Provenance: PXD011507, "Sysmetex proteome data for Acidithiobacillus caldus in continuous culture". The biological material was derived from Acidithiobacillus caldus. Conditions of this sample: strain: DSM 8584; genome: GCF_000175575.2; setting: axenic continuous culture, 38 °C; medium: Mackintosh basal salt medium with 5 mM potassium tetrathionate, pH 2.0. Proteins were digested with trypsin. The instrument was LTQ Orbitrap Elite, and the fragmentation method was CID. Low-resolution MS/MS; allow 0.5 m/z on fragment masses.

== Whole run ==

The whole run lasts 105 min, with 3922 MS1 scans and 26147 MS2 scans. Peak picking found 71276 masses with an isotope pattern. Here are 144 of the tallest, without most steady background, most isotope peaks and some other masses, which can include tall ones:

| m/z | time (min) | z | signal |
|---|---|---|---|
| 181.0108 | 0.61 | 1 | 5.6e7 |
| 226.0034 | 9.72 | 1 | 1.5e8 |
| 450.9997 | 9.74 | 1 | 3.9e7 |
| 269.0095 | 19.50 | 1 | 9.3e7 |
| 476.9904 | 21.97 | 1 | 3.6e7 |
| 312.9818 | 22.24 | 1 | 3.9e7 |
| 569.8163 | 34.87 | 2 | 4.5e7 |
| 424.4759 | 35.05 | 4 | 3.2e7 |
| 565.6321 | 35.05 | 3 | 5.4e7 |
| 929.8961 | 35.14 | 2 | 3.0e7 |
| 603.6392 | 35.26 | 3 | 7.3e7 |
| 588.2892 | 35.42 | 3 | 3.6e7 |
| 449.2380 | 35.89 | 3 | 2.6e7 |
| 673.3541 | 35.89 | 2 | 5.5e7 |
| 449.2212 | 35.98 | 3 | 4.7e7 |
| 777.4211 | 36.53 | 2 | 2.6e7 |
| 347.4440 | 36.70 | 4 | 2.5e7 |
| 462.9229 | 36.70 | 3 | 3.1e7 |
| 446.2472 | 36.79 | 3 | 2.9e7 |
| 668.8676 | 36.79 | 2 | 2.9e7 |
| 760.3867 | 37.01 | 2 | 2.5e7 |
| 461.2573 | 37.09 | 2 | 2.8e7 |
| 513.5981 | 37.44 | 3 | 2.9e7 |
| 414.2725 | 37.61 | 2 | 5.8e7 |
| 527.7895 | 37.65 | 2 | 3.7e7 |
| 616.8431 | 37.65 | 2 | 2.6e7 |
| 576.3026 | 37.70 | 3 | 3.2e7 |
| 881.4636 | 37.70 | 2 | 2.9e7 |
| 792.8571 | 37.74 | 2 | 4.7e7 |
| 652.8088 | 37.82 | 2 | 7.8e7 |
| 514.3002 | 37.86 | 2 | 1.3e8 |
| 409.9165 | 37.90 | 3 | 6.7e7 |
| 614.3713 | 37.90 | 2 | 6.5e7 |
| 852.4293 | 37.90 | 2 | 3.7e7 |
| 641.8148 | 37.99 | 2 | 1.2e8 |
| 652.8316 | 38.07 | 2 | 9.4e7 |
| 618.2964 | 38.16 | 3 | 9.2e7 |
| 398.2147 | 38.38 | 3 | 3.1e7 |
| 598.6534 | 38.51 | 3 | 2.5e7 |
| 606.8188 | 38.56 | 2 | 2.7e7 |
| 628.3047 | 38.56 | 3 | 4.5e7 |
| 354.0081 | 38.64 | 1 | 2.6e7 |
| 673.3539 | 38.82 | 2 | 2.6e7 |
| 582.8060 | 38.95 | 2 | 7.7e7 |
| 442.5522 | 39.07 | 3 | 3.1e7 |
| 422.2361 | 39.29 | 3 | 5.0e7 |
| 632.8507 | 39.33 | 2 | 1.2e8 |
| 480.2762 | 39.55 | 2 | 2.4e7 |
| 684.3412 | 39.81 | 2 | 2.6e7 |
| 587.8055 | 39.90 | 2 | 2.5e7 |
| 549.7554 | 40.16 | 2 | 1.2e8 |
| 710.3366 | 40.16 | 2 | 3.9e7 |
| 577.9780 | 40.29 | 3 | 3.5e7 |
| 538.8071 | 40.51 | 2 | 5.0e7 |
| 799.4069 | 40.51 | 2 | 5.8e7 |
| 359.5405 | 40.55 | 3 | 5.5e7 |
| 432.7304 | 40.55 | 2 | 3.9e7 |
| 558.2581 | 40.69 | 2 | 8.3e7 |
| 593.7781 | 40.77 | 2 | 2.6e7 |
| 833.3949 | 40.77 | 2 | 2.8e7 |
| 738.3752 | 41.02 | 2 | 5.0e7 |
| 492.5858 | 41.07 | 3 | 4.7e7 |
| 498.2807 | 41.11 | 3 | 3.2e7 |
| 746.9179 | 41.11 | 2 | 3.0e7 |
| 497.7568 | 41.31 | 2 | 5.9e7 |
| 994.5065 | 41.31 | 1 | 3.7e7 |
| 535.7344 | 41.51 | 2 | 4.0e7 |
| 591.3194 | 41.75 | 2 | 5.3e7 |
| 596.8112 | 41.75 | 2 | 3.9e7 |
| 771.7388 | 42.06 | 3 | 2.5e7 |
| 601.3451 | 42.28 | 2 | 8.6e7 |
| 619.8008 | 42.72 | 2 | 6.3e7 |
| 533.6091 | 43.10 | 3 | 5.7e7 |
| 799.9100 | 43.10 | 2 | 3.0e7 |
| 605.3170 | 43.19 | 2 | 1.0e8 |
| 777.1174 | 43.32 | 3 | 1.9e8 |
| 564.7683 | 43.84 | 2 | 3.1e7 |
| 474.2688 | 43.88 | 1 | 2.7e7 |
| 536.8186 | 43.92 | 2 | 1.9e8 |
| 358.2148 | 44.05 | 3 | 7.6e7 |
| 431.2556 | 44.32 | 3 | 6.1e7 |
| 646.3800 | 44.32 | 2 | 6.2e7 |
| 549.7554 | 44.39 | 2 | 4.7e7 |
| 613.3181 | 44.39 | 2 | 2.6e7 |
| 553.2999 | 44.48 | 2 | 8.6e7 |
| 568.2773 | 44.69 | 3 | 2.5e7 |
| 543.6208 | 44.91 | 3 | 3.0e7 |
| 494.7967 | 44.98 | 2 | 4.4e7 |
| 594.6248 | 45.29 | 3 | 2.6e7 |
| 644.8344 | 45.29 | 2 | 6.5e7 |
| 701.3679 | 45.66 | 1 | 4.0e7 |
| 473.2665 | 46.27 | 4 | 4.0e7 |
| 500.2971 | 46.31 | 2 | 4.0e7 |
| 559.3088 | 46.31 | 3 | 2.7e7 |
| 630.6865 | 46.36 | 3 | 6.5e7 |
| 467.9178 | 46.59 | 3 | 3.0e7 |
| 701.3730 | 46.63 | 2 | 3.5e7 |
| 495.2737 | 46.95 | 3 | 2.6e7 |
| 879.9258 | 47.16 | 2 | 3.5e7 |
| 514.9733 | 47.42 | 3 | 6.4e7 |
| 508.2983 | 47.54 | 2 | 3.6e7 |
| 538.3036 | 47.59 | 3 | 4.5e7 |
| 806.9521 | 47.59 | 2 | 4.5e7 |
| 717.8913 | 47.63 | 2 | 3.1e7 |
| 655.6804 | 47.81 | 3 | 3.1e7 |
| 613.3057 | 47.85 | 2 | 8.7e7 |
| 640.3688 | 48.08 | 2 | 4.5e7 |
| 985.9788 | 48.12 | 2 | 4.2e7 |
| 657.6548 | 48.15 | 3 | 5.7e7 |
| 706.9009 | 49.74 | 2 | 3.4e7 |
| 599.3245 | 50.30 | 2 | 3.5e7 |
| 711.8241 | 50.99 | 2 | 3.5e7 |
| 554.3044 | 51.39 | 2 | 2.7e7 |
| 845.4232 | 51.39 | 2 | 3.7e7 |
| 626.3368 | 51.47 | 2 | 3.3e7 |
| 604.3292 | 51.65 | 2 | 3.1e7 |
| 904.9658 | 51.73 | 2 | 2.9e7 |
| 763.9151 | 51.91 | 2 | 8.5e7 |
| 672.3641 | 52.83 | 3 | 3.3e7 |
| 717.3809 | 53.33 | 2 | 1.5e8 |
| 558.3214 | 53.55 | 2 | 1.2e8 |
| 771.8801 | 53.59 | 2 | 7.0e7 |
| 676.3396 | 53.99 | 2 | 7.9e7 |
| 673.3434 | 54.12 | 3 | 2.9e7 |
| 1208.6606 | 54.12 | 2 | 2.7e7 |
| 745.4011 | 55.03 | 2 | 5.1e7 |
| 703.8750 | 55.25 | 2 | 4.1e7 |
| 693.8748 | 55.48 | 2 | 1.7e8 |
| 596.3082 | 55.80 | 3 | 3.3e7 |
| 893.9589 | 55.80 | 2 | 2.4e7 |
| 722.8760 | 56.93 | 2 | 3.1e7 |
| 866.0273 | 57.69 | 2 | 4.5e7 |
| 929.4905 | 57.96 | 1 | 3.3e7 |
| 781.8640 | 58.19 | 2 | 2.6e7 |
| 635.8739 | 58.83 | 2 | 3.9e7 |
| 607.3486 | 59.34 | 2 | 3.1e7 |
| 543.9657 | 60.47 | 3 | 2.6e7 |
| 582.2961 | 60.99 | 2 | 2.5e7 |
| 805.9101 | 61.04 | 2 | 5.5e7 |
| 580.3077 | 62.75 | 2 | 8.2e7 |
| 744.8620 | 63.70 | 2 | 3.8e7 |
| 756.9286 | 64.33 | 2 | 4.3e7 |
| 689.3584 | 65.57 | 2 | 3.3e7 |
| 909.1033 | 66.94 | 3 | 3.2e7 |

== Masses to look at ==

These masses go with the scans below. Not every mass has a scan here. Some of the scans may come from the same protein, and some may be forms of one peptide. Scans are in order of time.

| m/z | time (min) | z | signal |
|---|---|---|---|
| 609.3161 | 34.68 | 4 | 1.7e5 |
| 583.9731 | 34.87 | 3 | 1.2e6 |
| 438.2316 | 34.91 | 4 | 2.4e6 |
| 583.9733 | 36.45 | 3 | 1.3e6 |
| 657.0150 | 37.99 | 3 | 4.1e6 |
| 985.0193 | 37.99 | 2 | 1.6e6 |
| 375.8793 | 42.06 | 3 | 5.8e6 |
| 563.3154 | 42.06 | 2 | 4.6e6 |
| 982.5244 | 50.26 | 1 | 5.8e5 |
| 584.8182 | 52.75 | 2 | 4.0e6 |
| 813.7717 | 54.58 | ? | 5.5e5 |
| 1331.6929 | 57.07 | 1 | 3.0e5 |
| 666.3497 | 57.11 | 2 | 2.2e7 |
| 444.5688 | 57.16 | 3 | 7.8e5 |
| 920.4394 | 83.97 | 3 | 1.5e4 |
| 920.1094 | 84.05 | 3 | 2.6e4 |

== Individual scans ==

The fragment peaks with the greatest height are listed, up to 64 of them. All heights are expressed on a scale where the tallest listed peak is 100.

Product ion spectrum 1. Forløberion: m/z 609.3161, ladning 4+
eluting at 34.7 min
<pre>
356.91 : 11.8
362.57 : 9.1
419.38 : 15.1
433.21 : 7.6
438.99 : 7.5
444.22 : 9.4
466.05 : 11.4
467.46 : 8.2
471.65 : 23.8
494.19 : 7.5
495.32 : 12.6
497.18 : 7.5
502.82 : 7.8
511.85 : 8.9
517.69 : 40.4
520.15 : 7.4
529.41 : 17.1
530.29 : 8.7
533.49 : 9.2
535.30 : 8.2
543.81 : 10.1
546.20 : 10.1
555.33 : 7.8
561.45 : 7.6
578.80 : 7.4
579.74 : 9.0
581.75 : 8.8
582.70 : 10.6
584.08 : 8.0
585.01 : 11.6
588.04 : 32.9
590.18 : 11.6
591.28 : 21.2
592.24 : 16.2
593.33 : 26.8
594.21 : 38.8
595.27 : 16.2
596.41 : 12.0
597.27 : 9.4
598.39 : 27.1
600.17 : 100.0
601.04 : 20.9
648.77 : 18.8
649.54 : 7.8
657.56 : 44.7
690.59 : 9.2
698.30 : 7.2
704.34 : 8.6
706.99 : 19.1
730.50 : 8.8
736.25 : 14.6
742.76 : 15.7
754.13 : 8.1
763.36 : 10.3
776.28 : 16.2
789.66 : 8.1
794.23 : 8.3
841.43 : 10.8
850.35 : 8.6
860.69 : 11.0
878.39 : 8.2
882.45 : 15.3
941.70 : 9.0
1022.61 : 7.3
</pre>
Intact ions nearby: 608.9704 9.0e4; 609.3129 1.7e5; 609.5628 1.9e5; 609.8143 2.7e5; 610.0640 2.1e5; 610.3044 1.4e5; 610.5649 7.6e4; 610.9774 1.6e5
Interpreted peaks: no ion series assigned
First choice: no peptide assigned

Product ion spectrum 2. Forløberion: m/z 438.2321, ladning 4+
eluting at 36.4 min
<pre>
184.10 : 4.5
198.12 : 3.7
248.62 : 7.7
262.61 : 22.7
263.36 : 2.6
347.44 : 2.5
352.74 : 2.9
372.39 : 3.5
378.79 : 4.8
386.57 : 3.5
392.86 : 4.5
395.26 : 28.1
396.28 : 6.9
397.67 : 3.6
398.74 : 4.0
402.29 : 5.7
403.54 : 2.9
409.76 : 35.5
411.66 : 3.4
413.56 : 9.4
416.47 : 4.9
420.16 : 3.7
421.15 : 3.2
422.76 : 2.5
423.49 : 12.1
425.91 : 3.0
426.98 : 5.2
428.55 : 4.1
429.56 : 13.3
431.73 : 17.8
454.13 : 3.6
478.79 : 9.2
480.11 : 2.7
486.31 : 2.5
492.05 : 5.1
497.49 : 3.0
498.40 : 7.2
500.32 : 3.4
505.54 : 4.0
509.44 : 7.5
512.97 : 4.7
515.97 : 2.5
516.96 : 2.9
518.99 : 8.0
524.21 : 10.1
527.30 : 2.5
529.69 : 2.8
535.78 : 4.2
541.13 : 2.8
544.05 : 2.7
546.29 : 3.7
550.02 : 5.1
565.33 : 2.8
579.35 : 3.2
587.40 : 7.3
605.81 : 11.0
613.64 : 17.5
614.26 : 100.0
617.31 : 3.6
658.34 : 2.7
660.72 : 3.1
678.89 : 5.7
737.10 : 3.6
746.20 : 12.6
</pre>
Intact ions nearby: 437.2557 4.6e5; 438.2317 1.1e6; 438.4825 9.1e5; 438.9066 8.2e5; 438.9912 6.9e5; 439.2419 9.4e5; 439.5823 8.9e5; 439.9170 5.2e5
Interpreted peaks:
262.61 b4^2
395.26 b3
396.28 b3 13C
409.76 y11^3
478.79 b12^3
524.21 b4
546.29 y5
614.26 y11^2
617.31 y6
746.20 b13^2 or y7
First choice: RTHEPIRNEADNGLK (confident)

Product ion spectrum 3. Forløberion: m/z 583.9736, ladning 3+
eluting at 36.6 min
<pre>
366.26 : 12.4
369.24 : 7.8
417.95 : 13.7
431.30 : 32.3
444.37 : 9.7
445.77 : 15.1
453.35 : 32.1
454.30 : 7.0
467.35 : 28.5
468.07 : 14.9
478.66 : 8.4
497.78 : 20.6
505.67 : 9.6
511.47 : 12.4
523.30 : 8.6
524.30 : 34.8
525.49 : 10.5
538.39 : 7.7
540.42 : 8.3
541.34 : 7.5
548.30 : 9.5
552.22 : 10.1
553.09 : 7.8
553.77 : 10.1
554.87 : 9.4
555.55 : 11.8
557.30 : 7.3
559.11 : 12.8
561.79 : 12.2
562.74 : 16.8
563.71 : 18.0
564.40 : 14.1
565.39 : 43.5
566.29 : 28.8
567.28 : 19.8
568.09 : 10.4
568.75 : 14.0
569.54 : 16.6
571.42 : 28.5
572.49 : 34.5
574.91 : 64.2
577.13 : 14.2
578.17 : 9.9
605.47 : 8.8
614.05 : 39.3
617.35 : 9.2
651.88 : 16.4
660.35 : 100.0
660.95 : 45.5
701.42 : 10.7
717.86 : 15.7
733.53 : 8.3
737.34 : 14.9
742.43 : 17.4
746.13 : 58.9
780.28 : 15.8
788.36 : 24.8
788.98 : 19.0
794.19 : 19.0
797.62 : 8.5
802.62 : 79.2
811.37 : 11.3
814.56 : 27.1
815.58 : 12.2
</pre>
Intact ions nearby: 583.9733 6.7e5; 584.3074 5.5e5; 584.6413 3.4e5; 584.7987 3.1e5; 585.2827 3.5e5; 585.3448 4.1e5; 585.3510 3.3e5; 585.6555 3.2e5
The same neutral mass as scan 2, in a different charge state and at about the same time. Recurring here: scan 2's b4, y6 and y11^2.
Interpreted peaks:
431.30 y4
445.77 b7^2
524.30 b4
525.49 b4 13C
565.39 y10^2
614.05 y11^2
617.35 y6
660.35 b11^2
746.13 b13^2
797.62 y14^2
802.62 b14^2
First choice: RTHEPIRNEADNGLK (confident)

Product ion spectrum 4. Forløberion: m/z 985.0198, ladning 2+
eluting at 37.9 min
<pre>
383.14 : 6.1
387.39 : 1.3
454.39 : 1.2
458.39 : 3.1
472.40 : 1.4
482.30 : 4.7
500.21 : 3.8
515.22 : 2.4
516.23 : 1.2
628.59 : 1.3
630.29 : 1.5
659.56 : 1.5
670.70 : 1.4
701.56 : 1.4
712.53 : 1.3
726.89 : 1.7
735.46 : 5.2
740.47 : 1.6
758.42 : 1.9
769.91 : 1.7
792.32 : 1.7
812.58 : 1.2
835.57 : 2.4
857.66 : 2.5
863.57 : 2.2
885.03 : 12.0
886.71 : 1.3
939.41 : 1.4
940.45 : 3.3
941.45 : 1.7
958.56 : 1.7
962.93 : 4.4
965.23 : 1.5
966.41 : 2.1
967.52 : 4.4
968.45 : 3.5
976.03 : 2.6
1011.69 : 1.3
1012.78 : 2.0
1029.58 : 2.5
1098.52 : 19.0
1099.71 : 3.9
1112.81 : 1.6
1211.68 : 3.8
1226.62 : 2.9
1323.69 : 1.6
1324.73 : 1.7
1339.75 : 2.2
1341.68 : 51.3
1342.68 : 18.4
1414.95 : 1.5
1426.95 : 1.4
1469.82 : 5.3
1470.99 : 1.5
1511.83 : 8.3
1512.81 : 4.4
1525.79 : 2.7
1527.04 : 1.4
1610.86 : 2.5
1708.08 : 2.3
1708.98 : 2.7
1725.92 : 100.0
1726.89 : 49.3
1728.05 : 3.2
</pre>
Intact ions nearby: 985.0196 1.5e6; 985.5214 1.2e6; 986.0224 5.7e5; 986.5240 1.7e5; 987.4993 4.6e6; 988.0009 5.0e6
Interpreted peaks:
458.39 y4
482.30 b5-H2O
500.21 b5
515.22 y10^2
735.46 y14^2
758.42 y7
835.57 y16^2
857.66 y8
863.57 b17^2
885.03 y17^2
976.03 parent-H2O^2
1029.58 y10
1211.68 b12
1226.62 y12-H2O
1339.75 b13
1341.68 y13
1342.68 y13 13C
1469.82 y14
1470.99 y14 13C
1511.83 b15
1512.81 b15 13C
1610.86 b16
1708.98 b17-NH3
1725.92 b17
1726.89 b17 13C
First choice: AEVSLKPSQATVQGDVDPK (confident)

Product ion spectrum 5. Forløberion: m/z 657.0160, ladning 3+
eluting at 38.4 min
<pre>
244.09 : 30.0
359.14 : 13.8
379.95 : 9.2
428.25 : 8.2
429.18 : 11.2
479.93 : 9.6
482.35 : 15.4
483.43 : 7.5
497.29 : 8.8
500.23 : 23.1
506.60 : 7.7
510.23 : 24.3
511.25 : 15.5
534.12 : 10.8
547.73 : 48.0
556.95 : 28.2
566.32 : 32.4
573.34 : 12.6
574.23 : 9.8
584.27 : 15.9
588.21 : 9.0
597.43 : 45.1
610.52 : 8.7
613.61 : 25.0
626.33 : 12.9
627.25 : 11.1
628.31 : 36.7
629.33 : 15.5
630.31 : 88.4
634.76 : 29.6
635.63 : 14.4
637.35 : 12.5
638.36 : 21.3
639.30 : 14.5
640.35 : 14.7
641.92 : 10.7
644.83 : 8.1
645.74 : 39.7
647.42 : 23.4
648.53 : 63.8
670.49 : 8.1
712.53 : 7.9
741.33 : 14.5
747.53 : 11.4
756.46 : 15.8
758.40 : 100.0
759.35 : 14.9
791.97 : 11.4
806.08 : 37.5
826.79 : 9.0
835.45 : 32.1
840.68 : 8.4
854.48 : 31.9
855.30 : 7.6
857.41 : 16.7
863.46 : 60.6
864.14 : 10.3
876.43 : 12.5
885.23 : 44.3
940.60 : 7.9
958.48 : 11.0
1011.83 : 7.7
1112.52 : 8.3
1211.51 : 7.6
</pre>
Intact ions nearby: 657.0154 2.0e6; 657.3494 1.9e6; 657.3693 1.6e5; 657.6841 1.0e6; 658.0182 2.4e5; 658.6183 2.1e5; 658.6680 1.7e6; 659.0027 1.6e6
Same neutral mass as scan 4, at another charge. Recurring here: that scan's b5, b12, b17^2, y7, y8, y16^2 and y17^2.
Interpreted peaks:
244.09 y2
359.14 y3
429.18 y8^2
479.93 y9^2
497.29 b10-H2O^2
500.23 b5
547.73 b11-H2O^2
556.95 b11^2
573.34 y5
597.43 b12-H2O^2
628.31 b6
629.33 b6 13C
630.31 y6
670.49 b13^2
741.33 y7-NH3
747.53 b15-H2O^2
756.46 b15^2
758.40 y7
759.35 y7 13C
791.97 y15^2
806.08 b16^2
835.45 y16^2
854.48 b17-H2O^2
857.41 y8
863.46 b17^2
885.23 y17^2
958.48 y9
1112.52 b11
1211.51 b12
First choice: AEVSLKPSQATVQGDVDPK (confident)

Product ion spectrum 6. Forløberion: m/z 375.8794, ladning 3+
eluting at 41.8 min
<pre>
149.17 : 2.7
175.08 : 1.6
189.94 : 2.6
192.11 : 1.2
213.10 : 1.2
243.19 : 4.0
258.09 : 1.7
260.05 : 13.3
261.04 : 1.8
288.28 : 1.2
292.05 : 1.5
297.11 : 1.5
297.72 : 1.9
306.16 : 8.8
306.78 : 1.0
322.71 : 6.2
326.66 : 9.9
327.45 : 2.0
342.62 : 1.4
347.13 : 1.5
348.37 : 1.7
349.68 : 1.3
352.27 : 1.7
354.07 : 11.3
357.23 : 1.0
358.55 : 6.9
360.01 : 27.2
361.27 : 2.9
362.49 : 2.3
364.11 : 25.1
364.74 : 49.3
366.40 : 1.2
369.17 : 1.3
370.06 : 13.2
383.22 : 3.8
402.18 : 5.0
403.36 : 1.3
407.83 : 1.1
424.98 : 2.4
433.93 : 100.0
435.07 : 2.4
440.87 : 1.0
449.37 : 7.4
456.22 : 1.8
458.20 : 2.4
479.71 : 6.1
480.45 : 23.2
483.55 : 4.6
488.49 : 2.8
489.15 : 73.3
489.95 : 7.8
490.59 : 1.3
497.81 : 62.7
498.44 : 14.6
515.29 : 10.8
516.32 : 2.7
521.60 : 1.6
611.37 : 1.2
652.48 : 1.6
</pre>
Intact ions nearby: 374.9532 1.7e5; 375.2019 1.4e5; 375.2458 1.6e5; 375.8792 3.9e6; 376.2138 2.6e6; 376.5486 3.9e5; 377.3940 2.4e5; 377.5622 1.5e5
Interpreted peaks:
260.05 b2
306.16 b5^2
326.66 y5^2
354.07 b6-H2O^2 or b6-NH3^2
361.27 b3
370.06 parent-H2O^3
383.22 y6^2
402.18 y3
403.36 y3 13C
433.93 y7^2
497.81 y8^2
515.29 y4
516.32 y4 13C
First choice: MQTLHLNIR (confident)

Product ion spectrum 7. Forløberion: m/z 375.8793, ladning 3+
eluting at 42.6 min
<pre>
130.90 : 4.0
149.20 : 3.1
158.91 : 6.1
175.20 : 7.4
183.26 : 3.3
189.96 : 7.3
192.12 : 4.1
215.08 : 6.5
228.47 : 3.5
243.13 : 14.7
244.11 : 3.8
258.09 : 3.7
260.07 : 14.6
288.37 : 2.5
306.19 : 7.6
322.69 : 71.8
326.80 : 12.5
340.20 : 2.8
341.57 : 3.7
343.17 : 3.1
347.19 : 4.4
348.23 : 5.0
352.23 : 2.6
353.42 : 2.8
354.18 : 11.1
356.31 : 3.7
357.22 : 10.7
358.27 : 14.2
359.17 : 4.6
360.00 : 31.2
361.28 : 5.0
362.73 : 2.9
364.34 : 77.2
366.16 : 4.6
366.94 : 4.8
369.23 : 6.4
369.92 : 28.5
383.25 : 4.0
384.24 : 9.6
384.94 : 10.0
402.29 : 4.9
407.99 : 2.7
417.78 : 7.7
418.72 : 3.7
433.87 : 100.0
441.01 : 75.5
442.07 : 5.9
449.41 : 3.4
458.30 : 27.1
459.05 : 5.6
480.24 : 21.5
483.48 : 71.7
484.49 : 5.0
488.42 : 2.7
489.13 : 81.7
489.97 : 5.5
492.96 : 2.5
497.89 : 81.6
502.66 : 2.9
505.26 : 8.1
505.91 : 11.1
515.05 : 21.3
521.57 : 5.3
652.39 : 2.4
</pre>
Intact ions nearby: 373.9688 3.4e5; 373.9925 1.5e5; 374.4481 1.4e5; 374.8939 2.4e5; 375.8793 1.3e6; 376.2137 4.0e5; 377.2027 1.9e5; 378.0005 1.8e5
Same precursor as scan 6. Recurring here: that scan's b2, y3, y5^2, y7^2 and y8^2.
Interpreted peaks:
175.20 y1
243.13 b2-NH3
260.07 b2
326.80 y5^2
354.18 b6-NH3^2 or b6-H2O^2
369.92 parent-H2O^3
384.24 y3-H2O
402.29 y3
433.87 y7^2
497.89 y8^2
652.39 y5
First choice: MQTLHLNIR (confident)

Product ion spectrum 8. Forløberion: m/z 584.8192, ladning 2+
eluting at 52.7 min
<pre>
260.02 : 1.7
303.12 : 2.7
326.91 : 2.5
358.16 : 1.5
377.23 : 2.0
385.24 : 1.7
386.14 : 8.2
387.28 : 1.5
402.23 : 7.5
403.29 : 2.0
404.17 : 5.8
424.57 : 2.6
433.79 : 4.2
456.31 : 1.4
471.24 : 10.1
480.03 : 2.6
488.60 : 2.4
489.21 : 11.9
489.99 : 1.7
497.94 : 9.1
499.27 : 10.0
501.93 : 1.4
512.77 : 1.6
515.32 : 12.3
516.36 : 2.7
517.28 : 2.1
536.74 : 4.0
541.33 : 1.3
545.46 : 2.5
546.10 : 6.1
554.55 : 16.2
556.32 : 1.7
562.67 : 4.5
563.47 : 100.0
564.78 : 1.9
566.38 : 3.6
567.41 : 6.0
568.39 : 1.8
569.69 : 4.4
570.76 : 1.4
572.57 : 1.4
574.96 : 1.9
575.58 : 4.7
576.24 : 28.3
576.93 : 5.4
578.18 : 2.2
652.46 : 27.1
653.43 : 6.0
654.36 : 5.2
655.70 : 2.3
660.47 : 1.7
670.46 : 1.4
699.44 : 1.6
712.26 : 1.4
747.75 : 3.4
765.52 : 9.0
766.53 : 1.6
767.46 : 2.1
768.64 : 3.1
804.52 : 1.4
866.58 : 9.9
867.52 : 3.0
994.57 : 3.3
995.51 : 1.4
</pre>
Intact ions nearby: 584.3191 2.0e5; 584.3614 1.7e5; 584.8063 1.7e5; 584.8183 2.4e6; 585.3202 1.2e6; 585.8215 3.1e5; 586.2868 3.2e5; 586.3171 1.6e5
Relative to scan 6, this peptide measures about 43.01 Da heavier. Shared peaks include that scan's y3, y4, y5^2 and y7^2. Moved by the same mass: that scan's b2 to 303.12, b3 to 404.17.
Interpreted peaks:
303.12 b2
326.91 y5^2
386.14 b3-H2O
387.28 b3-H2O 13C
402.23 y3
403.29 y3 13C
404.17 b3
433.79 y7^2
497.94 y8^2 or b8^2
499.27 b4-H2O
515.32 y4
516.36 y4 13C
517.28 b4
652.46 y5
653.43 y5 13C
654.36 b5
765.52 y6
766.53 y6 13C
767.46 b6
866.58 y7
867.52 y7 13C
First choice: (carb)-MQTLHLNIR (probable)

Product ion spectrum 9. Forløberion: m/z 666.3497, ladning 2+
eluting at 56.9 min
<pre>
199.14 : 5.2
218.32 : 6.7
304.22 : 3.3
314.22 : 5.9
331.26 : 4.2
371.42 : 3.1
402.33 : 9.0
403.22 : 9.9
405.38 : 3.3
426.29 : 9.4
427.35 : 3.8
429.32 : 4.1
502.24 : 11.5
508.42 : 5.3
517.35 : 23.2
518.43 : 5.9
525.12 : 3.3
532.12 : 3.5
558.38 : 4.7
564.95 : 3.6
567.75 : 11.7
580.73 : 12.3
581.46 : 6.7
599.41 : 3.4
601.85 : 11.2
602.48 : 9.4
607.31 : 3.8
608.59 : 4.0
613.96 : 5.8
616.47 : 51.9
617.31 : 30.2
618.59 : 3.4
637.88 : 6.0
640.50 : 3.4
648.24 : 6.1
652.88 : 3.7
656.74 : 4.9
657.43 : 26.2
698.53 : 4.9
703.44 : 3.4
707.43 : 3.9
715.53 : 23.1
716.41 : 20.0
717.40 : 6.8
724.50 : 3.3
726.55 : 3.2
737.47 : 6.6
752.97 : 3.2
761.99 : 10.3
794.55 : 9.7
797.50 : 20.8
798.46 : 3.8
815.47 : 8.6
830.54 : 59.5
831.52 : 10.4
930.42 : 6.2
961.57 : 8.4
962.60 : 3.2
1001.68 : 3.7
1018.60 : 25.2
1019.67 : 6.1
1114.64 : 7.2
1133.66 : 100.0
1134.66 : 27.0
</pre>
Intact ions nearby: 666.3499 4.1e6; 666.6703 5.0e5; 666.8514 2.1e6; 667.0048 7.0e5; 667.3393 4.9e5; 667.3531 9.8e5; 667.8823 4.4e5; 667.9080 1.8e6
Interpreted peaks:
199.14 b2
218.32 y2
314.22 b3
331.26 y3
371.42 b4
402.33 y4
502.24 b5
517.35 y5
518.43 y5 13C
616.47 y6
657.43 parent-H2O^2
715.53 y7
716.41 b7
717.40 b7 13C
797.50 b8-H2O
798.46 b8-H2O 13C
815.47 b8
830.54 y8
831.52 y8 13C
930.42 b9
961.57 y9
962.60 y9 13C
1018.60 y10
1019.67 y10 13C
1114.64 b11
1133.66 y11
1134.66 y11 13C
First choice: VVDGMDVVDAIAK (confident)

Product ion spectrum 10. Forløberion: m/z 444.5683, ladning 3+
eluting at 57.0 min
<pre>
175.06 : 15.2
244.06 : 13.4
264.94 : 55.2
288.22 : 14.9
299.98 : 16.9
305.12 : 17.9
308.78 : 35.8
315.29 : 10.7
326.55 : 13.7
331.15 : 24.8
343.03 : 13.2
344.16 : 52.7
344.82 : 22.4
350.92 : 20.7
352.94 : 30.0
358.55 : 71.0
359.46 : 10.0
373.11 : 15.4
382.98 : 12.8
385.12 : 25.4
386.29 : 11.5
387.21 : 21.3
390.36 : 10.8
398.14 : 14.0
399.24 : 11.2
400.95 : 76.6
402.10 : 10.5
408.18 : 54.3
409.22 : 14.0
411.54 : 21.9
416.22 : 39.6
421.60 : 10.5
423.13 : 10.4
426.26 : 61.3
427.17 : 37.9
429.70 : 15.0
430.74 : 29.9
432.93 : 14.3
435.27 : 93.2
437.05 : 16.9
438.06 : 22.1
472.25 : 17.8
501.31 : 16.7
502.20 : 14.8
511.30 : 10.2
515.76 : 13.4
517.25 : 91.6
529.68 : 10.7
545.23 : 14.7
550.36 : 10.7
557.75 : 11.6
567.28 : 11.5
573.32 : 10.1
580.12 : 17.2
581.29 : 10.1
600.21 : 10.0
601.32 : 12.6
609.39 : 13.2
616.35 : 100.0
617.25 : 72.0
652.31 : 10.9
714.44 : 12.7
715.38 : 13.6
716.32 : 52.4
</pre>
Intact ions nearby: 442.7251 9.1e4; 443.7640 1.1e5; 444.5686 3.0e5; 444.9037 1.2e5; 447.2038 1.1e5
The same neutral mass as scan 9, at another charge and at about the same time. Shared peaks include that scan's b7, y3, y5, y6 and y7.
Interpreted peaks:
308.78 y6^2
331.15 y3
358.55 y7^2 or b7^2
408.18 b8^2
416.22 y8^2
517.25 y5
557.75 b11^2
567.28 y11^2
616.35 y6
715.38 y7
716.32 b7
First choice: VVDGMDVVDAIAK (confident)

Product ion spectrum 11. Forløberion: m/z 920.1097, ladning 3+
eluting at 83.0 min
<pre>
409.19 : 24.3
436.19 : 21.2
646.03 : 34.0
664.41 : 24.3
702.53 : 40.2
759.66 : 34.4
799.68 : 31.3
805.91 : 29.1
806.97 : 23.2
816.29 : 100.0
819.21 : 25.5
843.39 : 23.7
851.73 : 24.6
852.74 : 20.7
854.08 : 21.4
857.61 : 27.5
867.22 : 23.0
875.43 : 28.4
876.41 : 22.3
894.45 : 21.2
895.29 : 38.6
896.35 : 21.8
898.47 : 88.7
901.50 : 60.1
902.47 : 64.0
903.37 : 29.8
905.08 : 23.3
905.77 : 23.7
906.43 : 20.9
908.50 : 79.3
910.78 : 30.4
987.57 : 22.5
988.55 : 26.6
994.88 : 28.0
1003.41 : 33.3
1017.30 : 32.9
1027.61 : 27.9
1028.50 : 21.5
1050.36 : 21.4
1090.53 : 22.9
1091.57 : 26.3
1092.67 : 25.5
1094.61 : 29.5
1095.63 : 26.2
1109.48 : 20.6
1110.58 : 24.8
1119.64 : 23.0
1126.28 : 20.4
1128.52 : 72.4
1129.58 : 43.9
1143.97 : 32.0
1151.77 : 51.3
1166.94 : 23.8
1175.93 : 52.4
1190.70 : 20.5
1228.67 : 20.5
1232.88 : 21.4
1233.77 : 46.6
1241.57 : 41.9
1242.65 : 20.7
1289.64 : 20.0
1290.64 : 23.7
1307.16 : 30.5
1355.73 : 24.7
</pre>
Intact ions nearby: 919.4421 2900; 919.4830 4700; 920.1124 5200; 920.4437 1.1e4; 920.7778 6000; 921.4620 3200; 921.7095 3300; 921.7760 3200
Interpreted peaks:
409.19 y3
646.03 b12^2
702.53 b13^2
759.66 b14^2
816.29 b15^2
819.21 y21^3
857.61 b16-H2O^2 or y22^3
894.45 y7-H2O
1027.61 y8
1028.50 y8 13C
1128.52 y9
1129.58 y9 13C
1175.93 b21^2
1241.57 y10
1242.65 y10 13C
1290.64 b12
1355.73 y11
First choice: TSDPHSATAQFFINLTDNEFLDFK (probable)

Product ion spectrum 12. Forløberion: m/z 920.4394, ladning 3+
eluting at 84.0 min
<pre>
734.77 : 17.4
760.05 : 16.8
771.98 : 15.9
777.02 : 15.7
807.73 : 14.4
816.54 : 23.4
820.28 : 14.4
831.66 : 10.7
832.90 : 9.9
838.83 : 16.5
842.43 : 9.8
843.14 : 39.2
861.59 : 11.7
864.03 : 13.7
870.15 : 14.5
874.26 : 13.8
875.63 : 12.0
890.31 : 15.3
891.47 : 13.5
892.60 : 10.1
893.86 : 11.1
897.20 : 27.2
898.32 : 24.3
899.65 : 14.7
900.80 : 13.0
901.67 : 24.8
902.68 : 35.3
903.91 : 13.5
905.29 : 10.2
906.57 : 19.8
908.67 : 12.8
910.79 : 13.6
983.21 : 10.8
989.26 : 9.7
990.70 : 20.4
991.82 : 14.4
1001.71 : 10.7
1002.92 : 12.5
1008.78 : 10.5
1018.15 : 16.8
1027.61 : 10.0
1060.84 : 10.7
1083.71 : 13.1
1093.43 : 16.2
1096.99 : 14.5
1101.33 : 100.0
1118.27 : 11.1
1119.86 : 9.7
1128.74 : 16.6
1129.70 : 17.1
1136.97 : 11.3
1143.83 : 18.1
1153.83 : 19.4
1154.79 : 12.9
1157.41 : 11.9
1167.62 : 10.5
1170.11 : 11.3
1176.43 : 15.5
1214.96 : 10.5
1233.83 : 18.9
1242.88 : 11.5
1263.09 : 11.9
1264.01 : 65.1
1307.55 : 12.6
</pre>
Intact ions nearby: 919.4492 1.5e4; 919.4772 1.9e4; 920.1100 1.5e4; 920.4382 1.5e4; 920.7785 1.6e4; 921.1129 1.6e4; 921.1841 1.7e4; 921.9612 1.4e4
Interpreted peaks: no ion series assigned
First choice: no peptide assigned

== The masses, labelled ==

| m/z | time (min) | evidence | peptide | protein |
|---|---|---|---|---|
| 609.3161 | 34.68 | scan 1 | no label | - |
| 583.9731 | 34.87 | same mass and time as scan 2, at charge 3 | RTHEPIRNEADNGLK | Peptidyl-prolyl cis-trans isomerase (A0A1E7YK11) |
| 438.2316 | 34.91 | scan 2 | RTHEPIRNEADNGLK | Peptidyl-prolyl cis-trans isomerase (A0A1E7YK11) |
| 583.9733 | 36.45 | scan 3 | RTHEPIRNEADNGLK | Peptidyl-prolyl cis-trans isomerase (A0A1E7YK11) |
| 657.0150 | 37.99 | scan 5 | AEVSLKPSQATVQGDVDPK | Heavy metal-binding protein (A0A1E7YN78) |
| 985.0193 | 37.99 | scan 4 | AEVSLKPSQATVQGDVDPK | Heavy metal-binding protein (A0A1E7YN78) |
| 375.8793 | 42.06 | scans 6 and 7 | MQTLHLNIR | Heavy metal-binding protein (A0A1E7YN78) |
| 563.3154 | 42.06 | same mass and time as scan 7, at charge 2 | MQTLHLNIR | Heavy metal-binding protein (A0A1E7YN78) |
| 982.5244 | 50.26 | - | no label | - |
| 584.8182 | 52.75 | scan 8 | (carb)-MQTLHLNIR | Heavy metal-binding protein (A0A1E7YN78) |
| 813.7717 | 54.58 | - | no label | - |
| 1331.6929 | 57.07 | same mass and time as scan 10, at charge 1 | VVDGMDVVDAIAK | Peptidyl-prolyl cis-trans isomerase (A0A1E7YK11) |
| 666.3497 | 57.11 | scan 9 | VVDGMDVVDAIAK | Peptidyl-prolyl cis-trans isomerase (A0A1E7YK11) |
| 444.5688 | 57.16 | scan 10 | VVDGMDVVDAIAK | Peptidyl-prolyl cis-trans isomerase (A0A1E7YK11) |
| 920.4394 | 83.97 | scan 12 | no label | - |
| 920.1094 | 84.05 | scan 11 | TSDPHSATAQFFINLTDNEFLDFK | Peptidyl-prolyl cis-trans isomerase (A0A1E7YK11) |

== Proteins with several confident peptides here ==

- Scans 2, 3, 9, 10 and 11: 3 peptides of Peptidyl-prolyl cis-trans isomerase (BAE27_13285, A0A1E7YK11). These scans cover residues 67-81, 92-115 and 130-142 of its 169 residues.
- Scans 4, 5, 6, 7 and 8: 2 peptides of Heavy metal-binding protein (BAE27_07235, A0A1E7YN78). These scans cover residues 1-9 and 33-51 of its 68 residues.